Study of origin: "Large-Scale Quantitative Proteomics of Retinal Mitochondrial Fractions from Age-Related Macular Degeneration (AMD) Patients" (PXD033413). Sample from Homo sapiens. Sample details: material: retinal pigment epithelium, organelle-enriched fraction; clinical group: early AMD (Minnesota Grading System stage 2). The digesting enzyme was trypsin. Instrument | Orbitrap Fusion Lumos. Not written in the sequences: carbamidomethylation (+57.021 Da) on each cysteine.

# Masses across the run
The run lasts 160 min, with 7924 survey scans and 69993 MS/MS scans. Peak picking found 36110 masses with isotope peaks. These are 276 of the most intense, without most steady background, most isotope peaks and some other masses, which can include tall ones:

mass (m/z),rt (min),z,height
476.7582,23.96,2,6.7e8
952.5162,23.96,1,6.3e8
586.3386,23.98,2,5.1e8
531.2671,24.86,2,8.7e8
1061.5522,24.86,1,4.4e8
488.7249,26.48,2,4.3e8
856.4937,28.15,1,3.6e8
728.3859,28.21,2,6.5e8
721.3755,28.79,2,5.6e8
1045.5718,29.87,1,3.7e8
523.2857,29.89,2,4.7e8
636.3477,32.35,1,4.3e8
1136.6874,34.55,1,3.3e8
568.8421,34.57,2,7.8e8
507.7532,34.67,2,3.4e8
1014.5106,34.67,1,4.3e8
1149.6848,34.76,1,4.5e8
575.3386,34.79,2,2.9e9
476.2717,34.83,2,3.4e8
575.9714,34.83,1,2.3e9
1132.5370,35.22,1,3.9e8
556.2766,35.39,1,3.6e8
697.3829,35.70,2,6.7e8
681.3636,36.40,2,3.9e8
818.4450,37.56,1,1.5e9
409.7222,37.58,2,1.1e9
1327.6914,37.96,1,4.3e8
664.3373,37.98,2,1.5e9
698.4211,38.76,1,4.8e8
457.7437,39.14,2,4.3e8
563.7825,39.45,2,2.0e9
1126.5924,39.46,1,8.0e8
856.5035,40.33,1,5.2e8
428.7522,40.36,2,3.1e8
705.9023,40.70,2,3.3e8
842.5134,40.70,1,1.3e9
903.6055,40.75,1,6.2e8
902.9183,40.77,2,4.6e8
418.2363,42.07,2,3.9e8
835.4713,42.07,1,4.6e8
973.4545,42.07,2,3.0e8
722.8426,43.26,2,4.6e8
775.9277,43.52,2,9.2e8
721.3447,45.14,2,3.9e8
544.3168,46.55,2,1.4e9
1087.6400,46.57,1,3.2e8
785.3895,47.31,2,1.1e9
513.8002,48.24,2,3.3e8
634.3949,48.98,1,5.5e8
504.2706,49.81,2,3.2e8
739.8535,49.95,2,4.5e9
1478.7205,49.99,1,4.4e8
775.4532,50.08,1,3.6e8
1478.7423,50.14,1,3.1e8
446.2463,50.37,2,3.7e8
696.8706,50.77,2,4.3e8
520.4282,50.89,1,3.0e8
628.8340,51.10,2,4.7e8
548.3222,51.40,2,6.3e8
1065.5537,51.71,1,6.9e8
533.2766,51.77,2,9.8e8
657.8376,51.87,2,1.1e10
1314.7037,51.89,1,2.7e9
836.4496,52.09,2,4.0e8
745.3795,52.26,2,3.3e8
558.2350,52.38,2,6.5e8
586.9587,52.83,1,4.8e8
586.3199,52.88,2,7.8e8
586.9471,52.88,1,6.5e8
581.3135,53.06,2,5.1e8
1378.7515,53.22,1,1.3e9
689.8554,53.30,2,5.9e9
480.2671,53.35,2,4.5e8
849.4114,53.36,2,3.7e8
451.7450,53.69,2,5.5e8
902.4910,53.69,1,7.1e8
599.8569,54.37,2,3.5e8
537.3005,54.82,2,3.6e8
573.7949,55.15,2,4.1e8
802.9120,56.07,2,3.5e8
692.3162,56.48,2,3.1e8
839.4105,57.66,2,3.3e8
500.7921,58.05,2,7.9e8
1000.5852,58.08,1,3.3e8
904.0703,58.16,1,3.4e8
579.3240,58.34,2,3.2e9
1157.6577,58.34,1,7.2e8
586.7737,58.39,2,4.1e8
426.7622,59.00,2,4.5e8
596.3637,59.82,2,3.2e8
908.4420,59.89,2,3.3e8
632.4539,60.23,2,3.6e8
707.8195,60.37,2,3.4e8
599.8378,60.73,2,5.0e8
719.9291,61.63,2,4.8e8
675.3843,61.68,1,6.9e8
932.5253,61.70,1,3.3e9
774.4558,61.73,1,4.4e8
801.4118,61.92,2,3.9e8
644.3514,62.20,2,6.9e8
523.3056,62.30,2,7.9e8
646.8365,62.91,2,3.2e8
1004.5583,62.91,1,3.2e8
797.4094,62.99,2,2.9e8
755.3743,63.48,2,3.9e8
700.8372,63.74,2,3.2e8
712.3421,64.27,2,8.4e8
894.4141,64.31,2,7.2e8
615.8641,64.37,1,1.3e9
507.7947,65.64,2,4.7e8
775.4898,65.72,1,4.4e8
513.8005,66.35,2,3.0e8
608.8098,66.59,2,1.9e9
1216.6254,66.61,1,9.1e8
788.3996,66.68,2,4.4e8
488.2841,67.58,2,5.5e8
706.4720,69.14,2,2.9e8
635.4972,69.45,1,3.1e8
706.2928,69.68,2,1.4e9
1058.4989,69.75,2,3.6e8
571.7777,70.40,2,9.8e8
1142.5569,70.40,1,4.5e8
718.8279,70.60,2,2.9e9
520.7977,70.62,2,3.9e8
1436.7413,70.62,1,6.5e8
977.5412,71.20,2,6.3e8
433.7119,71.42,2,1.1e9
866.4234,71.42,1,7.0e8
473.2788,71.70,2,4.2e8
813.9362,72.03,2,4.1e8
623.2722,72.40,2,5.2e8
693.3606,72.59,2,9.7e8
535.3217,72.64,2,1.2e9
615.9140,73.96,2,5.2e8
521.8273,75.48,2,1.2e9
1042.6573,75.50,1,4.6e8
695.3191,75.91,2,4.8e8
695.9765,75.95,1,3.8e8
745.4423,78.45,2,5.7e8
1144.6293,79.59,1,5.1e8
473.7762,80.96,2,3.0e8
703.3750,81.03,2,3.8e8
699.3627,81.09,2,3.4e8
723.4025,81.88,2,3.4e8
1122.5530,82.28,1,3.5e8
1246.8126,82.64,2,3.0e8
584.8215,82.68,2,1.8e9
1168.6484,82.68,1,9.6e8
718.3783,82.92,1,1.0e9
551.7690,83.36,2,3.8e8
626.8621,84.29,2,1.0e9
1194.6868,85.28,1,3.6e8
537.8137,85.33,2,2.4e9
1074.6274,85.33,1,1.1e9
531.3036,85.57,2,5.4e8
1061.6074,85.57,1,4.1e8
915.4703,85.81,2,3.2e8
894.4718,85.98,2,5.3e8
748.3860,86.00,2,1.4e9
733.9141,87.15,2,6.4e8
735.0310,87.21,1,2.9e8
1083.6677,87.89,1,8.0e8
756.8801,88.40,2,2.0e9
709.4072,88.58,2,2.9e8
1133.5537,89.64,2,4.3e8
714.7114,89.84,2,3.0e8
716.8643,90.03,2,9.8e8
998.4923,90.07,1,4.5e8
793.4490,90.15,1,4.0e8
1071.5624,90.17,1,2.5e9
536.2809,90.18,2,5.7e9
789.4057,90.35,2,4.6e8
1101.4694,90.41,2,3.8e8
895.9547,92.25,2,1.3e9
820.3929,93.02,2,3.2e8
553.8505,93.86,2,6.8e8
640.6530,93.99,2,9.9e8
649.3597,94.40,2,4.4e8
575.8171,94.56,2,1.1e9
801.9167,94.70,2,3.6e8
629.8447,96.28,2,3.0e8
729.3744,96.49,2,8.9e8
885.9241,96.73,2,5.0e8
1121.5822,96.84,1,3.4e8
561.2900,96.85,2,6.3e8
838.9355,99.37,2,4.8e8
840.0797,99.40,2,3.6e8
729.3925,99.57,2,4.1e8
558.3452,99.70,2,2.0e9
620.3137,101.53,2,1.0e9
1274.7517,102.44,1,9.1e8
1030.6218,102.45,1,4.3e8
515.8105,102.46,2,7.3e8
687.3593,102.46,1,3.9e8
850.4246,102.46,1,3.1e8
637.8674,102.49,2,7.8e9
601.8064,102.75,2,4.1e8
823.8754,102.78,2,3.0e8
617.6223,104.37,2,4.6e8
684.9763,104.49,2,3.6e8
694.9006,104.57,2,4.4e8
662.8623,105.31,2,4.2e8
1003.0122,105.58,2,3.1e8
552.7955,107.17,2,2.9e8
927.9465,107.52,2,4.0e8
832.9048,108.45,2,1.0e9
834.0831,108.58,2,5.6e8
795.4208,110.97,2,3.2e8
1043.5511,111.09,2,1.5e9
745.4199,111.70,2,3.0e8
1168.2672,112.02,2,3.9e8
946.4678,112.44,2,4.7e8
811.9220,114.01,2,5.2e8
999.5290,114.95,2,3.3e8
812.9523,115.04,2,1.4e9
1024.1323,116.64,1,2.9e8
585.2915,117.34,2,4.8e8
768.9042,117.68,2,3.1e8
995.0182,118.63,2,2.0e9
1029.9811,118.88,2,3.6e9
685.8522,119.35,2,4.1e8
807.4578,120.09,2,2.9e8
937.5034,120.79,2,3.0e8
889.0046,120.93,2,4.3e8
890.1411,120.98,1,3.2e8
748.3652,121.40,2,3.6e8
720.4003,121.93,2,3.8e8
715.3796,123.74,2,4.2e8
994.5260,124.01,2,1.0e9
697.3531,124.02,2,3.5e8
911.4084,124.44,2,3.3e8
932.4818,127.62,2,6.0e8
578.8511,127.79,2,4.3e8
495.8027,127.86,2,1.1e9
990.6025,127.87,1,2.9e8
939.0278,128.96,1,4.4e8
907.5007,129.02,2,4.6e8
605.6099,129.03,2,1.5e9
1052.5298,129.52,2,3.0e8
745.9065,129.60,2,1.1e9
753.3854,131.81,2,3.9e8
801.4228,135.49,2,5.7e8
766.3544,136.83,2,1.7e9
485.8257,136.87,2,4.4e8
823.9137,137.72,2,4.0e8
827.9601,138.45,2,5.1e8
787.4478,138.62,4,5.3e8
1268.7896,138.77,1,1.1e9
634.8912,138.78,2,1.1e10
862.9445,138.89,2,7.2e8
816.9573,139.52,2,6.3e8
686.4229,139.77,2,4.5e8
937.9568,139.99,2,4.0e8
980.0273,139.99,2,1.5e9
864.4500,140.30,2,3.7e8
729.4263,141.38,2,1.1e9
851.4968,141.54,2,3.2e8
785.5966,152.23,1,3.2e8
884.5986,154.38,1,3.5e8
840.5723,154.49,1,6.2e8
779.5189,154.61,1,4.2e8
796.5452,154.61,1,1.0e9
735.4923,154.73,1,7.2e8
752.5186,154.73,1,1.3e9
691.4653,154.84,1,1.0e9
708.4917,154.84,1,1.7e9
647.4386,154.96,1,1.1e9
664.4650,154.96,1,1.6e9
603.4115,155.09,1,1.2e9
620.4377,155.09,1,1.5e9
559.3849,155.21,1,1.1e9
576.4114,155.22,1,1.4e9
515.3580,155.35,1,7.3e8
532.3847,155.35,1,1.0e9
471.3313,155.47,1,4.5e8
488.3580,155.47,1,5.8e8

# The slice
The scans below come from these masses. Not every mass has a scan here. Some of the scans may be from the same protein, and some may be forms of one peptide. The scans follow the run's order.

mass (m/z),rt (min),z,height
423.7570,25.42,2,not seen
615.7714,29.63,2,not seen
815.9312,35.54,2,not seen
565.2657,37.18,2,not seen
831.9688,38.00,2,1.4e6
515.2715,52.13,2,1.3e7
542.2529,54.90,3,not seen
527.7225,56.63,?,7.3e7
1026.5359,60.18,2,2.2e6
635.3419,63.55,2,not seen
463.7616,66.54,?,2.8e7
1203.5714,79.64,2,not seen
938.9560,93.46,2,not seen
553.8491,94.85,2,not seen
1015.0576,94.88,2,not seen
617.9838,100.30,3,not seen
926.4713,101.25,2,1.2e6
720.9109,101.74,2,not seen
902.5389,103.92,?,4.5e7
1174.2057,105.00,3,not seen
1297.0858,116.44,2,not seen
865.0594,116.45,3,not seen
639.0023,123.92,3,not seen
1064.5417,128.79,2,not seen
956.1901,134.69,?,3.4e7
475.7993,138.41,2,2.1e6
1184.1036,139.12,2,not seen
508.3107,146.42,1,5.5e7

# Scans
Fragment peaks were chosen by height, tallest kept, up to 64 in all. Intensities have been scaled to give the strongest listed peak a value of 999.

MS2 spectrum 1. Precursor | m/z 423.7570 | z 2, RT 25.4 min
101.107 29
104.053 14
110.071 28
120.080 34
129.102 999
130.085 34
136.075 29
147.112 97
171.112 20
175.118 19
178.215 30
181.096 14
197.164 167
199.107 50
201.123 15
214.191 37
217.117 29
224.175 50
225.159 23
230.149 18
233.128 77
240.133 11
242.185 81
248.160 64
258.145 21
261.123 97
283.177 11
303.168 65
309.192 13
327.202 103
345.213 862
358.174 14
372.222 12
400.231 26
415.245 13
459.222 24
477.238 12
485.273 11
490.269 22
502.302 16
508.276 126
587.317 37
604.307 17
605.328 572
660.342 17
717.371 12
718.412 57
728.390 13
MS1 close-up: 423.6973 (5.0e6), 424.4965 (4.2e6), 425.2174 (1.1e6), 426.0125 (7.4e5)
Assigned peaks: 147.112 y1 +K, 248.160 y2 +T, 345.213 y3 +P, 508.276 y4 +Y, 605.328 y5 +P, 303.168 y5^2+, 718.412 y6 +I, 242.185 b2 +KI, 502.302 b4 +PY, 129.102 y1-H2O, 130.085 y1-NH3, 230.149 y2-H2O, 327.202 y3-H2O, 490.269 y4-H2O, 587.317 y5-H2O, 224.175 b2-H2O, 225.159 b2-NH3, 485.273 b4-NH3, 101.107 a1, 214.191 a2, 415.245 parent-NH3^2+, 171.112 internal-PT-CO, 181.096 internal-PT-H2O, 199.107 internal-PT, 233.128 internal-PY-CO, 261.123 internal-PY, 358.174 internal-PYP, 459.222 internal-PYPT, 136.075 immonium Y
ID: KIPYPTK (99%)

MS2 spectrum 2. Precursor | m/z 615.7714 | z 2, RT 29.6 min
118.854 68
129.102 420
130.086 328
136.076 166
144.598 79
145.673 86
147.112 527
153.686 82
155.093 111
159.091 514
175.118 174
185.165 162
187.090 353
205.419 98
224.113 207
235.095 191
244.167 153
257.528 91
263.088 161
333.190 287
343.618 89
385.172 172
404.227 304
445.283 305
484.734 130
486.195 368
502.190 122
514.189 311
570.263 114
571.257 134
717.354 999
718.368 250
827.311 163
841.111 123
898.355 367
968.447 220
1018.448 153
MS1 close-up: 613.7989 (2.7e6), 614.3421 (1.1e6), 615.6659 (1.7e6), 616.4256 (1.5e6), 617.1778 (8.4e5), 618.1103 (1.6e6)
Assigned peaks: 147.112 y1 +K, 333.190 y2 +W, 404.227 y3 +A, 717.354 y6 +PTD, 968.447 y8 +NH, 484.734 y8^2+, 263.088 b2 +MM, 514.189 b4 +NH, 827.311 b7 +PTD, 898.355 b8 +A, 129.102 y1-H2O, 130.086 y1-NH3, 235.095 a2, 486.195 a4, 385.172 internal-PTDA, 159.091 immonium W
ID: MMNHPTDAWK (99%)

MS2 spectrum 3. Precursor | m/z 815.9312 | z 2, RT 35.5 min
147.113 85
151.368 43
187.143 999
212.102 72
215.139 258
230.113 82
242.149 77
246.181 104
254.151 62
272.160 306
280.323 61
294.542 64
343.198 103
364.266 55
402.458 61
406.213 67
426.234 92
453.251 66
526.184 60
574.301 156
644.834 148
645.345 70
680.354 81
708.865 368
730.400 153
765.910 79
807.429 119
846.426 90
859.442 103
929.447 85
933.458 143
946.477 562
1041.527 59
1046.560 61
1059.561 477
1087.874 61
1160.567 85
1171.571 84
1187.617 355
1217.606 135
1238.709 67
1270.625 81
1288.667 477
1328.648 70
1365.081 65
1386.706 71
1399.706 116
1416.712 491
Assigned peaks: 147.113 y1 +K, 246.181 y2 +V, 406.213 y3 +C, 574.301 y5 +PA, 730.400 y6 +R, 859.442 y7 +E, 946.477 y8 +S, 1059.561 y9 +L, 1187.617 y10 +Q, 1288.667 y11 +T, 644.834 y11^2+, 680.354 y12^2+ +A, 1416.712 y13 +G, 708.865 y13^2+, 215.139 b2 +TL, 272.160 b3 +G, 343.198 b4 +A, 929.447 y8-NH3, 1399.706 y13-NH3, 254.151 b3-H2O, 426.234 b5-H2O, 187.143 a2, 212.102 internal-TQ-H2O, 230.113 internal-TQ, 242.149 internal-QL
ID: TLGATQLSERPACVK (99%)

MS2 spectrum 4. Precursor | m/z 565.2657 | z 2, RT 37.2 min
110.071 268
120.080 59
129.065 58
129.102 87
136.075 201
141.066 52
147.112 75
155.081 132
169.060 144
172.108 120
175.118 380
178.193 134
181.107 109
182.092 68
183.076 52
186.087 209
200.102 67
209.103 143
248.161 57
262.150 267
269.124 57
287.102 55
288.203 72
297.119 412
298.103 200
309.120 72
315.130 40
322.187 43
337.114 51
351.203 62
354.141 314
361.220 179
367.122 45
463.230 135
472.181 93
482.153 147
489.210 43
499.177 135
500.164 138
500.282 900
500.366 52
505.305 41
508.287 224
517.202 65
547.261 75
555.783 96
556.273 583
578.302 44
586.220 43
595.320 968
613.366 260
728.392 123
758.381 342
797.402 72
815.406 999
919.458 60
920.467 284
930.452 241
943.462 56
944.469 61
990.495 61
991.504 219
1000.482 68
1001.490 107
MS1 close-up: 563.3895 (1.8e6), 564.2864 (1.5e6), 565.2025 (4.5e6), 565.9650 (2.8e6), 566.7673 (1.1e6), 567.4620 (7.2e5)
Assigned peaks: 175.118 y1 +R, 262.150 y2 +S, 361.220 y3 +V, 508.287 y4 +F, 595.320 y5 +S, 758.381 y6 +Y, 815.406 y7 +G, 943.462 y8 +Q, 1000.482 y9 +G, 315.130 b3 +EGQ, 463.230 y8-H2O^2+, 169.060 b2-H2O, 297.119 b3-H2O, 298.103 b3-NH3, 354.141 b4-H2O, 517.202 b5-H2O, 186.087 internal-GQ, 120.080 immonium F, 136.075 immonium Y, 944.469 y8 M+1
ID: EGQGYSFVSR (99%)

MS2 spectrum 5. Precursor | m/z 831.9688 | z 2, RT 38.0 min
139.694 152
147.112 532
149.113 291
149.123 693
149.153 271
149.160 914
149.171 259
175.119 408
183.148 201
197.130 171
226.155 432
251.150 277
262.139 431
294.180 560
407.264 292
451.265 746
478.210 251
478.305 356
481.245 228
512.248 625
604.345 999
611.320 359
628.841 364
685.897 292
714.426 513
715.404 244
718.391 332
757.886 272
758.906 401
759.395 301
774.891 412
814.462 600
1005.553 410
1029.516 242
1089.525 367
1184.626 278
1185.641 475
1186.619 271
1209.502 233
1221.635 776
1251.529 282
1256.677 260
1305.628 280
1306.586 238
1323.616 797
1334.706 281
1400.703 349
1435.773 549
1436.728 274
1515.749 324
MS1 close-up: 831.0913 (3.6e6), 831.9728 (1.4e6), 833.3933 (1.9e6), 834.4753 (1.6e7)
Assigned peaks: 147.112 y1 +K, 294.180 y2 +F, 407.264 y3 +L, 478.305 y4 +A, 714.426 y6 +HV, 1005.553 y9 +GPH, 1221.635 y11 +SE, 611.320 y11^2+, 1334.706 y12 +L, 1435.773 y13 +T, 718.391 y13^2+, 715.404 b7, 1185.641 b11, 1256.677 b12 +A, 628.841 b12^2+, 758.906 b14^2+ +LF, 759.395 y14-NH3^2+
ID: KVTLSEGPHHVALFK (99%)

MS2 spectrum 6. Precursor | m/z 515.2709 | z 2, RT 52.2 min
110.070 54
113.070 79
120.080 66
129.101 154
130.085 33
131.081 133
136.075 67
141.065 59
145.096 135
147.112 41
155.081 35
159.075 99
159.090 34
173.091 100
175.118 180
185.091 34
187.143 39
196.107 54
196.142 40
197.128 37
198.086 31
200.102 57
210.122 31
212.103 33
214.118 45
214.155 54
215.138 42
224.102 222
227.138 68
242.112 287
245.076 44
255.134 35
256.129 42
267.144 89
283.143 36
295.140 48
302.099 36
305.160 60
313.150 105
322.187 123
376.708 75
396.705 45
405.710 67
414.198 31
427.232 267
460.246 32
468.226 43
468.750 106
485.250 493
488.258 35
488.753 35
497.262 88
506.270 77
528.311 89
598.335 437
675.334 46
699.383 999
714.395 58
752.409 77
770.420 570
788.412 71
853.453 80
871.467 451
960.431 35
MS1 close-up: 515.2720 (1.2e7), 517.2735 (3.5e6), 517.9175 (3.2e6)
Assigned peaks: 175.118 y1 +R, 322.187 y2 +F, 485.250 y3 +Y, 598.335 y4 +L, 699.383 y5 +T, 770.420 y6 +A, 871.467 y7 +T, 159.075 b2 +GT, 305.160 y2-NH3, 468.226 y3-NH3, 752.409 y6-H2O, 376.708 y6-H2O^2+, 853.453 y7-H2O, 427.232 y7-H2O^2+, 141.065 b2-H2O, 242.112 b3-H2O, 313.150 b4-H2O, 414.198 b5-H2O, 131.081 a2, 506.270 parent-H2O^2+, 145.096 internal-TA-CO, 155.081 internal-TA-H2O, 173.091 internal-TA, 187.143 internal-TL-CO, 197.128 internal-TL-H2O, 215.138 internal-TL, 120.080 immonium F, 136.075 immonium Y
ID: GTTATLYFR (99%)

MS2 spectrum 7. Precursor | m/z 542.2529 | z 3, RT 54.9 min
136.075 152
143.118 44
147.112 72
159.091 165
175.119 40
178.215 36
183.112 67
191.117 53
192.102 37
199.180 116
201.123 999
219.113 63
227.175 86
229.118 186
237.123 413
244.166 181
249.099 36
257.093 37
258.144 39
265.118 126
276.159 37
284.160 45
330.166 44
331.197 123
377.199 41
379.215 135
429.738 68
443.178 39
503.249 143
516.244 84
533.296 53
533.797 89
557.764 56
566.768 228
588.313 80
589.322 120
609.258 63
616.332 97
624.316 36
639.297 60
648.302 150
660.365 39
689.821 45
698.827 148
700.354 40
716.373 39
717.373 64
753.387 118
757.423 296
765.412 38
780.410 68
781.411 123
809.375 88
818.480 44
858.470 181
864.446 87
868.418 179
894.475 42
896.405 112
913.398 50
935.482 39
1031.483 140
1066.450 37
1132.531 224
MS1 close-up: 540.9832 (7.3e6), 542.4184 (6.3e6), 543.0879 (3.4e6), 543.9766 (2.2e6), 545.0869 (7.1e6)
Assigned peaks: 147.112 y1 +K, 244.166 y2 +P, 331.197 y3 +S, 503.249 y5 +GD, 616.332 y6 +L, 753.387 y7 +H, 377.199 y7^2+, 868.418 y8 +D, 1031.483 y9 +Y, 516.244 y9^2+, 1132.531 y10 +T, 566.768 y10^2+, 648.302 y11^2+ +Y, 698.827 y12^2+ +T, 229.118 b2 +DL, 330.166 b3 +T, 557.764 y10-H2O^2+, 639.297 y11-H2O^2+, 689.821 y12-H2O^2+, 201.123 a2, 237.123 internal-TY-CO, 265.118 internal-TY, 136.075 immonium Y
ID: DLTYTYDHLGDSPK (99%)

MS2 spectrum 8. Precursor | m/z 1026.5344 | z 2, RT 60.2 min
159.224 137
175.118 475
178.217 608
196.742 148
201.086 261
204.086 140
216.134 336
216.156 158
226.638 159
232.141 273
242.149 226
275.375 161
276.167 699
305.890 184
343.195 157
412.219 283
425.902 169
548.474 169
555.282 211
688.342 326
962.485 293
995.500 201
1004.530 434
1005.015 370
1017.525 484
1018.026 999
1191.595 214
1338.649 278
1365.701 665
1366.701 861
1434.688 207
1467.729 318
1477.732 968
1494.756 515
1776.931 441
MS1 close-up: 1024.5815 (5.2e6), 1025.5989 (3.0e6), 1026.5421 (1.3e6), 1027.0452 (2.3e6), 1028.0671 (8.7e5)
Assigned peaks: 175.118 y1 +R, 276.167 y2 +T, 688.342 y5 +PWE, 1494.756 y12, 242.149 b3 +GAL, 343.195 b4 +T, 1776.931 b16, 1477.732 y12-NH3, 412.219 b5-H2O, 1191.595 b12-NH3, 1017.525 parent-H2O^2+, 1018.026 parent-NH3^2+, 216.134 internal-SK
ID: GALTSKPYAFTARPWETR (90%)

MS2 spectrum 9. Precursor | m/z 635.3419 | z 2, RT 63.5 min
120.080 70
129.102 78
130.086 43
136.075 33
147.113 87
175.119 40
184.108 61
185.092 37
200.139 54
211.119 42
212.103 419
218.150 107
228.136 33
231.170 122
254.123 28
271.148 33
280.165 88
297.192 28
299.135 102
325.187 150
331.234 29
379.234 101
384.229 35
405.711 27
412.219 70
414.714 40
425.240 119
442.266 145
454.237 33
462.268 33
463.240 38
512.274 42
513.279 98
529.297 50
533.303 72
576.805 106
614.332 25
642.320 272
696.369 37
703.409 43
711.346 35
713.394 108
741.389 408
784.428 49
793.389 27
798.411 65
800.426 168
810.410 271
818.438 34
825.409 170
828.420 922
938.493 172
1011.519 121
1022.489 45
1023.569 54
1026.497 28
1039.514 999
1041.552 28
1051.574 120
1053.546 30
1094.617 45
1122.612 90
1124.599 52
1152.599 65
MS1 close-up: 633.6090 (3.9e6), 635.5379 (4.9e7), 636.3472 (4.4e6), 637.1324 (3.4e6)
Assigned peaks: 231.170 y2 +LV, 442.266 y4 +PN, 529.297 y5 +S, 271.148 b2 +NR, 513.279 b4 +LE, 642.320 b5 +E, 741.389 b6 +V, 828.420 b7 +S, 414.714 b7^2+, 463.240 b8^2+ +P, 1039.514 b9 +N, 1152.599 b10 +L, 576.805 b10^2+, 425.240 y4-NH3, 512.274 y5-NH3, 254.123 b2-NH3, 810.410 b7-H2O, 405.711 b7-H2O^2+, 454.237 b8-H2O^2+, 1022.489 b9-NH3, 713.394 a6, 800.426 a7, 1011.519 a9, 1124.599 a10, 184.108 internal-PN-CO, 185.092 internal-SP, 200.139 internal-NL-CO, 212.103 internal-PN, 228.136 internal-NL, 299.135 internal-SPN, 325.187 internal-PNL, 412.219 internal-SPNL
ID: NRLEEVSPNLV (99%)

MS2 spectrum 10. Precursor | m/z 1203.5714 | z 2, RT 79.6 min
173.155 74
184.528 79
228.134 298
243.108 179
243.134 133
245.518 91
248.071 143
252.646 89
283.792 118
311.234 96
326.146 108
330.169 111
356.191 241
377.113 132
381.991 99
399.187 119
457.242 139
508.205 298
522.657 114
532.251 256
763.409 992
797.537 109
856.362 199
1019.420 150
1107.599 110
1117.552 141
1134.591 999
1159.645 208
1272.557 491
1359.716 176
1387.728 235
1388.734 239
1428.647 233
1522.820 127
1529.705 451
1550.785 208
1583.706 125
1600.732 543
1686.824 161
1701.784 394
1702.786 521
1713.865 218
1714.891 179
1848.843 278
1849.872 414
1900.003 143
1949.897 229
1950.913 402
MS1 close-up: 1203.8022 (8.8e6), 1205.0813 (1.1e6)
Assigned peaks: 508.205 y4, 856.362 y7 +YGQ, 1019.420 y8 +Y, 1272.557 y11 +PGV, 1428.647 y12 +R, 1529.705 y13 +T, 1600.732 y14 +A, 1701.784 y15 +T, 1848.843 y16 +F, 1949.897 y17 +T, 228.134 b2 +LN, 356.191 b3 +Q, 457.242 b4 +T, 1134.591 b10, 1387.728 b13 +PGV, 1550.785 b14 +Y, 1713.865 b15 +Y, 243.134 y2-H2O, 330.169 y3-H2O, 1583.706 y14-NH3, 1117.552 b10-NH3, 243.108 internal-NQ, 248.071 internal-CS, 377.113 internal-CSE, 1388.734 b13 M+1, 1702.786 y15 M+1, 1950.913 y17 M+1
ID: LNQTTFTATRPGVYYGQCSEI (99%)

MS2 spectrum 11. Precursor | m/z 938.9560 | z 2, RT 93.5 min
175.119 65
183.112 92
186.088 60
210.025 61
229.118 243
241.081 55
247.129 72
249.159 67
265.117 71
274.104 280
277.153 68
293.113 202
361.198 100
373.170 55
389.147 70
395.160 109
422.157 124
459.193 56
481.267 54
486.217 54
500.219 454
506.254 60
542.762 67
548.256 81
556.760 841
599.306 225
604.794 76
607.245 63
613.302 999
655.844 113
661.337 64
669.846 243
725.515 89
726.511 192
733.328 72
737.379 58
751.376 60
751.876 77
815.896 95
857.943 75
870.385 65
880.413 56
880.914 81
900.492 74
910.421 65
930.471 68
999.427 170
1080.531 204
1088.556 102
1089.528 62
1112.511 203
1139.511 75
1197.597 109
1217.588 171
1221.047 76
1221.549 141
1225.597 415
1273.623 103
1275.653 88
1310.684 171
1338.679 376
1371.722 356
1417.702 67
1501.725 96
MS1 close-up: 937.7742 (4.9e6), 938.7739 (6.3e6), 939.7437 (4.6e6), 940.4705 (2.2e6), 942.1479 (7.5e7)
Assigned peaks: 247.129 y2 +EV, 186.088 b2 +NA, 733.328 b6, 870.385 b7 +H, 999.427 b8 +E, 500.219 b8^2+, 1112.511 b9 +L, 556.760 b9^2+, 1225.597 b10 +L, 613.302 b10^2+, 1338.679 b11 +I, 669.846 b11^2+, 751.376 b12^2+ +Y, 815.896 b13^2+ +E, 880.413 b14^2+ +E, 229.118 y2-H2O, 604.794 b10-NH3^2+, 661.337 b11-NH3^2+, 1197.597 a10, 1310.684 a11, 249.159 internal-IY-CO, 265.117 internal-YE-CO, 277.153 internal-IY, 293.113 internal-YE, 422.157 internal-YEE, 751.876 b12^2+ M+1, 880.914 b14^2+ M+1
ID: NAEFDRHELLIYEEV (99%)

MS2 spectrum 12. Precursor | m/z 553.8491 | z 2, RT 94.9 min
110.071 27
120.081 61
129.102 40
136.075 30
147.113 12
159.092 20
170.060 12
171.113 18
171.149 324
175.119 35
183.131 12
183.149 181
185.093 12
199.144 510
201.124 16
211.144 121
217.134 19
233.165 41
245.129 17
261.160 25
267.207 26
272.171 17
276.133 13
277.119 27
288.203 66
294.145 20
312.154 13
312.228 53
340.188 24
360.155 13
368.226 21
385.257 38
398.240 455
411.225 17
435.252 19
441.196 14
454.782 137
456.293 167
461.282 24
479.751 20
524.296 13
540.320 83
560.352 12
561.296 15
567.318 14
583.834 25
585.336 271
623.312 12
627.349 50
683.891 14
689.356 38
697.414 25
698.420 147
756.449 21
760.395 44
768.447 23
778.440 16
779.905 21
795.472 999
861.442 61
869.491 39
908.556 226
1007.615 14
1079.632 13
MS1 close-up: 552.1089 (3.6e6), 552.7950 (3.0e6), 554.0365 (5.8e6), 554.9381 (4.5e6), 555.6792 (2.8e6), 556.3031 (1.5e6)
Assigned peaks: 175.119 y1 +R, 288.203 y2 +I, 385.257 y3 +P, 456.293 y4 +A, 585.336 y5 +E, 698.420 y6 +I, 795.472 y7 +P, 398.240 y7^2+, 908.556 y8 +L, 454.782 y8^2+, 199.144 b2 +VV, 312.228 b3 +L, 368.226 y3-NH3, 778.440 y7-NH3, 171.149 a2, 183.149 internal-LP-CO, 211.144 internal-LP, 340.188 internal-PIE, 411.225 internal-PIEA
ID: VVLPIEAPIR (99%)

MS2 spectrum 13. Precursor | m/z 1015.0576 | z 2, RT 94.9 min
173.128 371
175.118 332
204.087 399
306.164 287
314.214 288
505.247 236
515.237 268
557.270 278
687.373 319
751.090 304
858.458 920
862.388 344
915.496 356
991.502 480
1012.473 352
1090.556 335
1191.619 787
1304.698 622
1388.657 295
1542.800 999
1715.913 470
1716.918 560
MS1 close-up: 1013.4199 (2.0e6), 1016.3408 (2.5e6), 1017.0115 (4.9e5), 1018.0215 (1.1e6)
Assigned peaks: 175.118 y1 +R, 991.502 y8, 1090.556 y9 +V, 1191.619 y10 +T, 1304.698 y11 +L, 1715.913 y15, 858.458 y15^2+, 173.128 a2, 1716.918 y15 M+1
ID: SILPSNLLTVCQEGTLKR (90%)

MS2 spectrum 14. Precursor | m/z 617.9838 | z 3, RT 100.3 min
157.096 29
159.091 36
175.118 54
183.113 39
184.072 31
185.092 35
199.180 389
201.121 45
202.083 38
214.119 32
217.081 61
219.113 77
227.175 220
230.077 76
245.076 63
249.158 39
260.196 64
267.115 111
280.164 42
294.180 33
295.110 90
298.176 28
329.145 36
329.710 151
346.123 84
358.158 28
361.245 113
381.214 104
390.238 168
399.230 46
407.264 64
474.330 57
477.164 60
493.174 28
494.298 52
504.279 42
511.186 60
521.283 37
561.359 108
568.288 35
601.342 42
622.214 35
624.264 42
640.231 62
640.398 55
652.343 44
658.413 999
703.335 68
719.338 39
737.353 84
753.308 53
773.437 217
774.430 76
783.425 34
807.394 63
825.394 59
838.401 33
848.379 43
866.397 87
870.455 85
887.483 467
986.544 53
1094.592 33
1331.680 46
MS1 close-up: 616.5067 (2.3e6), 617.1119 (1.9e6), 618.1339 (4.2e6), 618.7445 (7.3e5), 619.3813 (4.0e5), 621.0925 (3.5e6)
Assigned peaks: 260.196 y2 +IK, 361.245 y3 +T, 474.330 y4 +L, 561.359 y5 +S, 658.413 y6 +P, 329.710 y6^2+, 773.437 y7 +D, 887.483 y8 +N, 986.544 y9 +V, 1331.680 y12 +TDE, 227.175 b2 +IL, 390.238 b3 +Y, 521.283 b4 +M, 737.353 b6 +TD, 866.397 b7 +E, 640.398 y6-H2O, 870.455 y8-NH3, 719.338 b6-H2O, 848.379 b7-H2O, 199.180 a2, 838.401 a7, 157.096 internal-PS-CO, 183.113 internal-SL-H2O, 185.092 internal-PS, 201.121 internal-SL, 202.083 internal-ND-CO, 214.119 internal-VN, 217.081 internal-TD, 230.077 internal-ND, 245.076 internal-DE, 267.115 internal-YM-CO, 280.164 internal-PSL-H2O, 295.110 internal-YM, 298.176 internal-PSL, 329.145 internal-VND, 346.123 internal-TDE, 477.164 internal-MTDE, 511.186 internal-YMTD
ID: ILYMTDEVNDPSLTIK (99%)

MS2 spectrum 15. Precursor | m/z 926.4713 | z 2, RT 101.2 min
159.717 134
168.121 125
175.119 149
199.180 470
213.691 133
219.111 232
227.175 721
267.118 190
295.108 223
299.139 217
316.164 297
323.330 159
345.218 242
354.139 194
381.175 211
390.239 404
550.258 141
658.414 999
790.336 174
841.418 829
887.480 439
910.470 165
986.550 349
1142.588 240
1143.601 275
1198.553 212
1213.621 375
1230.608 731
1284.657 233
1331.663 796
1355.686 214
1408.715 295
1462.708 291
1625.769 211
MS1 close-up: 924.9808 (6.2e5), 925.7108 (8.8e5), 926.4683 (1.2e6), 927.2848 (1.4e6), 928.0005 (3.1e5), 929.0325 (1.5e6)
The same neutral mass as scan 14, at another charge. Recurring here: scan 14's b2, b3, y6, y8, y9 and y12.
Assigned peaks: 658.414 y6, 887.480 y8 +ND, 986.550 y9 +V, 1230.608 y11 +DE, 1331.663 y12 +T, 1462.708 y13 +M, 1625.769 y14 +Y, 227.175 b2 +IL, 390.239 b3 +Y, 199.180 a2, 267.118 internal-YM-CO, 295.108 internal-YM
ID: ILYMTDEVNDPSLTIK (90%)

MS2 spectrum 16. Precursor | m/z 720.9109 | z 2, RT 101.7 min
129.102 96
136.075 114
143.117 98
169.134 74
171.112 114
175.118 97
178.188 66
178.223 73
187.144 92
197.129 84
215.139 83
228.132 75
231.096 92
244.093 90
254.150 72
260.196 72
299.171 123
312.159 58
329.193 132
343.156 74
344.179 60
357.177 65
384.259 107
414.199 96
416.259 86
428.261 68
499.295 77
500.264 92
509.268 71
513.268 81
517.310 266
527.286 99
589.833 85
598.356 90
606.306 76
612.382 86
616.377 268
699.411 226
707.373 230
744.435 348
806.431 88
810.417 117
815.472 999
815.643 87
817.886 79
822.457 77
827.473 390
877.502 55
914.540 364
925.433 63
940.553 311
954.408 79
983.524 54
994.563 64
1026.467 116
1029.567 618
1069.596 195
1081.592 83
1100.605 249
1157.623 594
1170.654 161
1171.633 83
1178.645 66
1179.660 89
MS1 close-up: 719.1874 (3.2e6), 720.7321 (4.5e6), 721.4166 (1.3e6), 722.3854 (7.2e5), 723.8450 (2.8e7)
Assigned peaks: 175.118 y1 +R, 416.259 y4 +GAL, 517.310 y5 +T, 616.377 y6 +V, 744.435 y7 +Q, 815.472 y8 +A, 914.540 y9 +V, 1029.567 y10 +D, 1100.605 y11 +A, 1157.623 y12 +G, 171.112 b2 +LG, 527.286 b6, 499.295 y5-H2O, 509.268 b6-H2O, 143.117 a2, 228.132 internal-QV, 244.093 internal-GAD, 299.171 internal-VAQ, 357.177 internal-LGAD, 414.199 internal-DVAQ
ID: LGLGADVAQVTGALR (99%)

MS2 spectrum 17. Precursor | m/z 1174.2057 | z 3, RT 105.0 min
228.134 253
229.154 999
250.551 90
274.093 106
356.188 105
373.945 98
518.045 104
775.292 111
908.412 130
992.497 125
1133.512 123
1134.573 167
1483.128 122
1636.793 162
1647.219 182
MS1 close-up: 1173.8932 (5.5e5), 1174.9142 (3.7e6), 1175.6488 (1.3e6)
Relative to scan 10, this peptide measures about 1114.47 Da heavier. The peaks in common include scan 10's b2, b3 and b10.
Assigned peaks: 229.154 y2 +PI, 1647.219 y29^2+, 228.134 b2 +LN, 356.188 b3 +Q, 1134.573 b10
ID: LNQTTFTATRPGVYYGQCSEICGANHSFMPI (60%) / something else (40%)

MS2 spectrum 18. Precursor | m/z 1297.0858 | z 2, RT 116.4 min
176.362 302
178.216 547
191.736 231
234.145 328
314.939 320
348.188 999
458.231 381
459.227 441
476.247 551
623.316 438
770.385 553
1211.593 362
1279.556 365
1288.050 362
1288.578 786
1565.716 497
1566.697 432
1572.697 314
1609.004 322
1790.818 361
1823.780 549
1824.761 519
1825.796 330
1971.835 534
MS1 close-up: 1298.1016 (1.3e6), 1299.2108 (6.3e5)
Assigned peaks: 234.145 y2 +SK, 348.188 y3 +N, 476.247 y4 +Q, 623.316 y5 +F, 770.385 y6 +F, 1565.716 b14, 1823.780 b16 +EE, 1288.578 parent-NH3^2+
ID: GNSSESIEAIREYEEEFFQNSK (90%)

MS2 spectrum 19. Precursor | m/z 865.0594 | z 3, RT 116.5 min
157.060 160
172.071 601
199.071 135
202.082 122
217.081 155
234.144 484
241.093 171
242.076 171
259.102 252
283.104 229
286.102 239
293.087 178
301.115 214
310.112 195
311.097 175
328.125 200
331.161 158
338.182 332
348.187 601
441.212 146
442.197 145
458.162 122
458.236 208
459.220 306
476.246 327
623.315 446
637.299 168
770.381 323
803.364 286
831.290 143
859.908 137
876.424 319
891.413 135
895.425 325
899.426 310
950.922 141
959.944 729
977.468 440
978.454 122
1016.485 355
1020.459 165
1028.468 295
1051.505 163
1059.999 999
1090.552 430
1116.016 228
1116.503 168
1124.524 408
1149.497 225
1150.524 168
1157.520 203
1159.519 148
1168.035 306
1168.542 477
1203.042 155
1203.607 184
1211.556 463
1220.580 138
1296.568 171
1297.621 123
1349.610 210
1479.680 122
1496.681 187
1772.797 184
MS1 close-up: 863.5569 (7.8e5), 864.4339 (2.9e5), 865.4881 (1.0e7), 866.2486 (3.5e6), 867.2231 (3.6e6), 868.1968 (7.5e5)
The same neutral mass as scan 18, at another charge and at about the same time. Recurring here: that scan's y2, y3, y4, y5 and y6.
Assigned peaks: 234.144 y2 +SK, 348.187 y3 +N, 476.246 y4 +Q, 623.315 y5 +F, 770.381 y6 +F, 899.426 y7 +E, 1028.468 y8 +E, 1157.520 y9 +E, 803.364 y12^2+ +REY, 859.908 y13^2+ +I, 895.425 y14^2+ +A, 959.944 y15^2+ +E, 1016.485 y16^2+ +I, 1059.999 y17^2+ +S, 1124.524 y18^2+ +E, 1168.035 y19^2+ +S, 1211.556 y20^2+ +S, 172.071 b2 +GN, 259.102 b3 +S, 637.299 b12^2+, 331.161 y3-NH3, 458.236 y4-H2O, 459.220 y4-NH3, 441.212 y7-H2O^2+, 1772.797 y14-NH3, 1116.016 y18-NH3^2+, 1159.519 y19-NH3^2+, 1203.042 y20-NH3^2+, 241.093 b3-H2O, 242.076 b3-NH3, 328.125 b4-H2O, 199.071 internal-SE-H2O, 202.082 internal-NS, 217.081 internal-SE, 1168.542 y19^2+ M+1
ID: GNSSESIEAIREYEEEFFQNSK (99%)

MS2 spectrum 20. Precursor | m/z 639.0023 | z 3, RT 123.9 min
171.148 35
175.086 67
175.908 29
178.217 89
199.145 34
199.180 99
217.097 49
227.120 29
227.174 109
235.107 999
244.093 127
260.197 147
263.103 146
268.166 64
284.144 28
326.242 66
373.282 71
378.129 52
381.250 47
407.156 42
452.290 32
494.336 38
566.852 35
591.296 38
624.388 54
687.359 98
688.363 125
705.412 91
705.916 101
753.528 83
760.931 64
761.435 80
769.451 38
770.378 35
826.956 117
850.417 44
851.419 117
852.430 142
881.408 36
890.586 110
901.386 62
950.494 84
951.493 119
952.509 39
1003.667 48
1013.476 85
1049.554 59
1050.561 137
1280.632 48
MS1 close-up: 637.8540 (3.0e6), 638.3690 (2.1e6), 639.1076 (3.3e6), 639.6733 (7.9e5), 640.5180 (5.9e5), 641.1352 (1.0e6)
Assigned peaks: 260.197 y2 +LK, 373.282 y3 +I, 753.528 y7, 890.586 y8 +H, 1003.667 y9 +L, 566.852 y10^2+ +E, 705.412 y12^2+ +YN, 769.451 y13^2+ +Q, 826.956 y14^2+ +D, 263.103 b2 +DF, 378.129 b3 +D, 760.931 y13-NH3^2+, 235.107 a2, 199.180 internal-IL-CO, 227.174 internal-IL, 244.093 internal-DQ, 268.166 internal-PAV, 326.242 internal-VIL, 381.250 internal-LPAV, 407.156 internal-DQY, 494.336 internal-PAVIL, 705.916 y12^2+ M+1, 761.435 y13-NH3^2+ M+1
ID: DFDQYNELHLPAVILK (99%)

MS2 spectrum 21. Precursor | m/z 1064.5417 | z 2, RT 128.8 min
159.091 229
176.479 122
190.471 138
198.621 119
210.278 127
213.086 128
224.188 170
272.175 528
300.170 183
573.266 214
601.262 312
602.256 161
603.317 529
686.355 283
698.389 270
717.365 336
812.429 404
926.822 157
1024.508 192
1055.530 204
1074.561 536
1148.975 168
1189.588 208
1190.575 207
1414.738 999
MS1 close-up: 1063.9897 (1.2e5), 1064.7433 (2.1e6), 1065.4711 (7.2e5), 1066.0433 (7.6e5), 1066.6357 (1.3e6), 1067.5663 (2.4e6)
Assigned peaks: 603.317 y5, 717.365 y6 +N, 1074.561 y9 +PFL, 1189.588 y10 +D, 1414.738 y12 +PK, 300.170 b2 +WI, 601.262 b5 +EDG, 812.429 y7-H2O, 272.175 a2, 573.266 a5, 1055.530 parent-H2O^2+, 213.086 internal-DP, 698.389 internal-PKDPFL, 159.091 immonium W
ID: WIEDGIPKDPFLNPDLMK (90%)

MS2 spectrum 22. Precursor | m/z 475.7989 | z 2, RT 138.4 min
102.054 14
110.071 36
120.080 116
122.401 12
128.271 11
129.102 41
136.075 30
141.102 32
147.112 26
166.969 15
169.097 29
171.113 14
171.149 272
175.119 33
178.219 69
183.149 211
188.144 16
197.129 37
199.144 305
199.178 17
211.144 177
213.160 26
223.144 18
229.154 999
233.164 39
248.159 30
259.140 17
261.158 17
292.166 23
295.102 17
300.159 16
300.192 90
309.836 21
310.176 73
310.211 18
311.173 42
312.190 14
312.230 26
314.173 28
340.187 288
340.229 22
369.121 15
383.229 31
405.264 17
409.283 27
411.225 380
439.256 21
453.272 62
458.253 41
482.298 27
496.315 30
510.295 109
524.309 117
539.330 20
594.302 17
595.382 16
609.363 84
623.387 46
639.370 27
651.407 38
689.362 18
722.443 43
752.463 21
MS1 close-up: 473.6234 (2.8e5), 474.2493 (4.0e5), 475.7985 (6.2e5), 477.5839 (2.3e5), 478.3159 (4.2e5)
Compared with scan 12, the neutral mass is about 156.10 Da lighter. The peaks in common include scan 12's b2 and b3. Shifted by that mass: scan 12's y3 to 229.154 (y2 here), y4 to 300.192 (y3 here), y7 to 639.370 (y6 here).
Assigned peaks: 229.154 y2 +PI, 300.192 y3 +A, 639.370 y6 +PIE, 199.144 b2 +VV, 312.230 b3 +L, 409.283 b4 +P, 651.407 b6 +IE, 722.443 b7 +A, 211.144 y2-H2O, 411.225 y4-H2O, 524.309 y5-H2O, 171.149 a2, 141.102 internal-AP-CO, 169.097 internal-AP, 213.160 internal-VL, 310.211 internal-VLP, 314.173 internal-IEA, 340.187 internal-PIE, 453.272 internal-LPIE, 102.054 immonium E
ID: VVLPIEAPI (95%)

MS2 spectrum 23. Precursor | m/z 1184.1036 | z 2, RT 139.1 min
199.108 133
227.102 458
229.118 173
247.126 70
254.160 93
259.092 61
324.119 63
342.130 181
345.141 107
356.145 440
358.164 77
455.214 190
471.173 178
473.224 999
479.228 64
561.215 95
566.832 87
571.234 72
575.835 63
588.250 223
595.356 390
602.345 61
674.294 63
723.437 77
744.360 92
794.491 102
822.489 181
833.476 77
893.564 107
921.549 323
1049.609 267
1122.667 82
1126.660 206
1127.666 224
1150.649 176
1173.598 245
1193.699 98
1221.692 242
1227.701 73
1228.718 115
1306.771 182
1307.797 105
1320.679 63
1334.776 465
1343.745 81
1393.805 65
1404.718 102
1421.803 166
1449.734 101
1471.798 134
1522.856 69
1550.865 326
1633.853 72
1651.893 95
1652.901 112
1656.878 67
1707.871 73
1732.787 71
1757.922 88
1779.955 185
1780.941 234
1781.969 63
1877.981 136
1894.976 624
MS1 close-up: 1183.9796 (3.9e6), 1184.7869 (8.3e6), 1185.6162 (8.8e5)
Assigned peaks: 247.126 y2 +EV, 473.224 y4 +PE, 588.250 y5 +D, 254.160 b2 +RP, 595.356 b5 +LID, 822.489 b7 +QV, 921.549 b8 +V, 1049.609 b9 +Q, 1150.649 b10 +T, 575.835 b10^2+, 1221.692 b11 +A, 1334.776 b12 +L, 1421.803 b13 +S, 1550.865 b14 +E, 1651.893 b15 +T, 1779.955 b16 +Q, 1894.976 b17 +D, 229.118 y2-H2O, 358.164 y3-H2O, 455.214 y4-H2O, 566.832 b10-H2O^2+, 602.345 b11-H2O^2+, 1877.981 b17-NH3, 794.491 a7, 1122.667 a10, 1193.699 a11, 1393.805 a13, 1522.856 a14, 199.108 internal-PE-CO, 227.102 internal-PE, 259.092 internal-EE, 324.119 internal-DPE-H2O, 342.130 internal-DPE, 345.141 internal-TQD, 356.145 internal-PEE, 471.173 internal-DPEE, 1652.901 b15 M+1
ID: RPLIDQVVQTALSETQDPEEV (99%)

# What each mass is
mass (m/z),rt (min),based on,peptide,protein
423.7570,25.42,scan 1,KIPYPTK,TECR
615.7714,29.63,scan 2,MMNHPTDAWK,CLTC
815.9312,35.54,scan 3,TLGATQLSERPACVK,PI4KA
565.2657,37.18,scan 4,EGQGYSFVSR,MPP2
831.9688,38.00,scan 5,KVTLSEGPHHVALFK,OPA1
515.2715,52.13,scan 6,GTTATLYFR,TECR
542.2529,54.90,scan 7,DLTYTYDHLGDSPK,NDUFS1
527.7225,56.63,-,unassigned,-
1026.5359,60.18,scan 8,GALTSKPYAFTARPWETR,NDUFS1
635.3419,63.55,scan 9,NRLEEVSPNLV,NDUFS1
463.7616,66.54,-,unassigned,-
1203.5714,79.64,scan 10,LNQTTFTATRPGVYYGQCSEI,MT-CO2
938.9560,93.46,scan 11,NAEFDRHELLIYEEV,MPP2
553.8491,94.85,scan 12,VVLPIEAPIR,MT-CO2
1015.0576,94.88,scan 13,SILPSNLLTVCQEGTLKR,PI4KA
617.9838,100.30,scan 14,ILYMTDEVNDPSLTIK,MT-CO2
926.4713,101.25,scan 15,ILYMTDEVNDPSLTIK,MT-CO2
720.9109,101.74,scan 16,LGLGADVAQVTGALR,MMP9
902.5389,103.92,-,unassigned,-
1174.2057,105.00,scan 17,LNQTTFTATRPGVYYGQCSEICGANHSFMPI (uncertain),"MT-CO2, if the peptide is right"
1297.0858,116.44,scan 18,GNSSESIEAIREYEEEFFQNSK,OPA1
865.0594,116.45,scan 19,GNSSESIEAIREYEEEFFQNSK,OPA1
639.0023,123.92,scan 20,DFDQYNELHLPAVILK,ARHGAP1
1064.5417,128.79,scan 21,WIEDGIPKDPFLNPDLMK,GNG13
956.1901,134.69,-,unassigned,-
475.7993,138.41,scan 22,VVLPIEAPI,MT-CO2
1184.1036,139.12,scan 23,RPLIDQVVQTALSETQDPEEV,CLTC
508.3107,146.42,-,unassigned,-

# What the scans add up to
- Scans 1 and 6: 2 peptides of Very-long-chain enoyl-CoA reductase (TECR, Q9NZ01). These scans cover residues 71-79 and 227-233 of its 308 residues.
- Scans 2 and 23: 2 peptides of Clathrin heavy chain 1 (CLTC, Q00610). These scans cover residues 968-988 and 1378-1387 of its 1675 residues.
- Scans 3 and 13: 2 peptides of Phosphatidylinositol 4-kinase alpha (PI4KA, P42356). These scans cover residues 236-253 and 1119-1133 of its 2102 residues.
- Scans 4 and 11: 2 peptides of MAGUK p55 subfamily member 2 (MPP2, Q14168). These scans cover residues 352-366 and 419-428 of its 576 residues.
- Scans 5, 18 and 19: 2 peptides of Dynamin-like GTPase OPA1, mitochondrial (OPA1, O60313). These scans cover residues 328-342 and 506-527 of its 960 residues.
- Scans 7, 8 and 9: 3 peptides of NADH-ubiquinone oxidoreductase 75 kDa subunit, mitochondrial (NDUFS1, P28331). These scans cover residues 229-246, 437-450 and 644-654 of its 727 residues.
- Scans 10, 12, 14, 15 and 22: 4 peptides of Cytochrome c oxidase subunit 2 (MT-CO2, P00403). These scans cover residues 83-98, 142-151 and 179-199 of its 227 residues. Scan 17 may belong here too.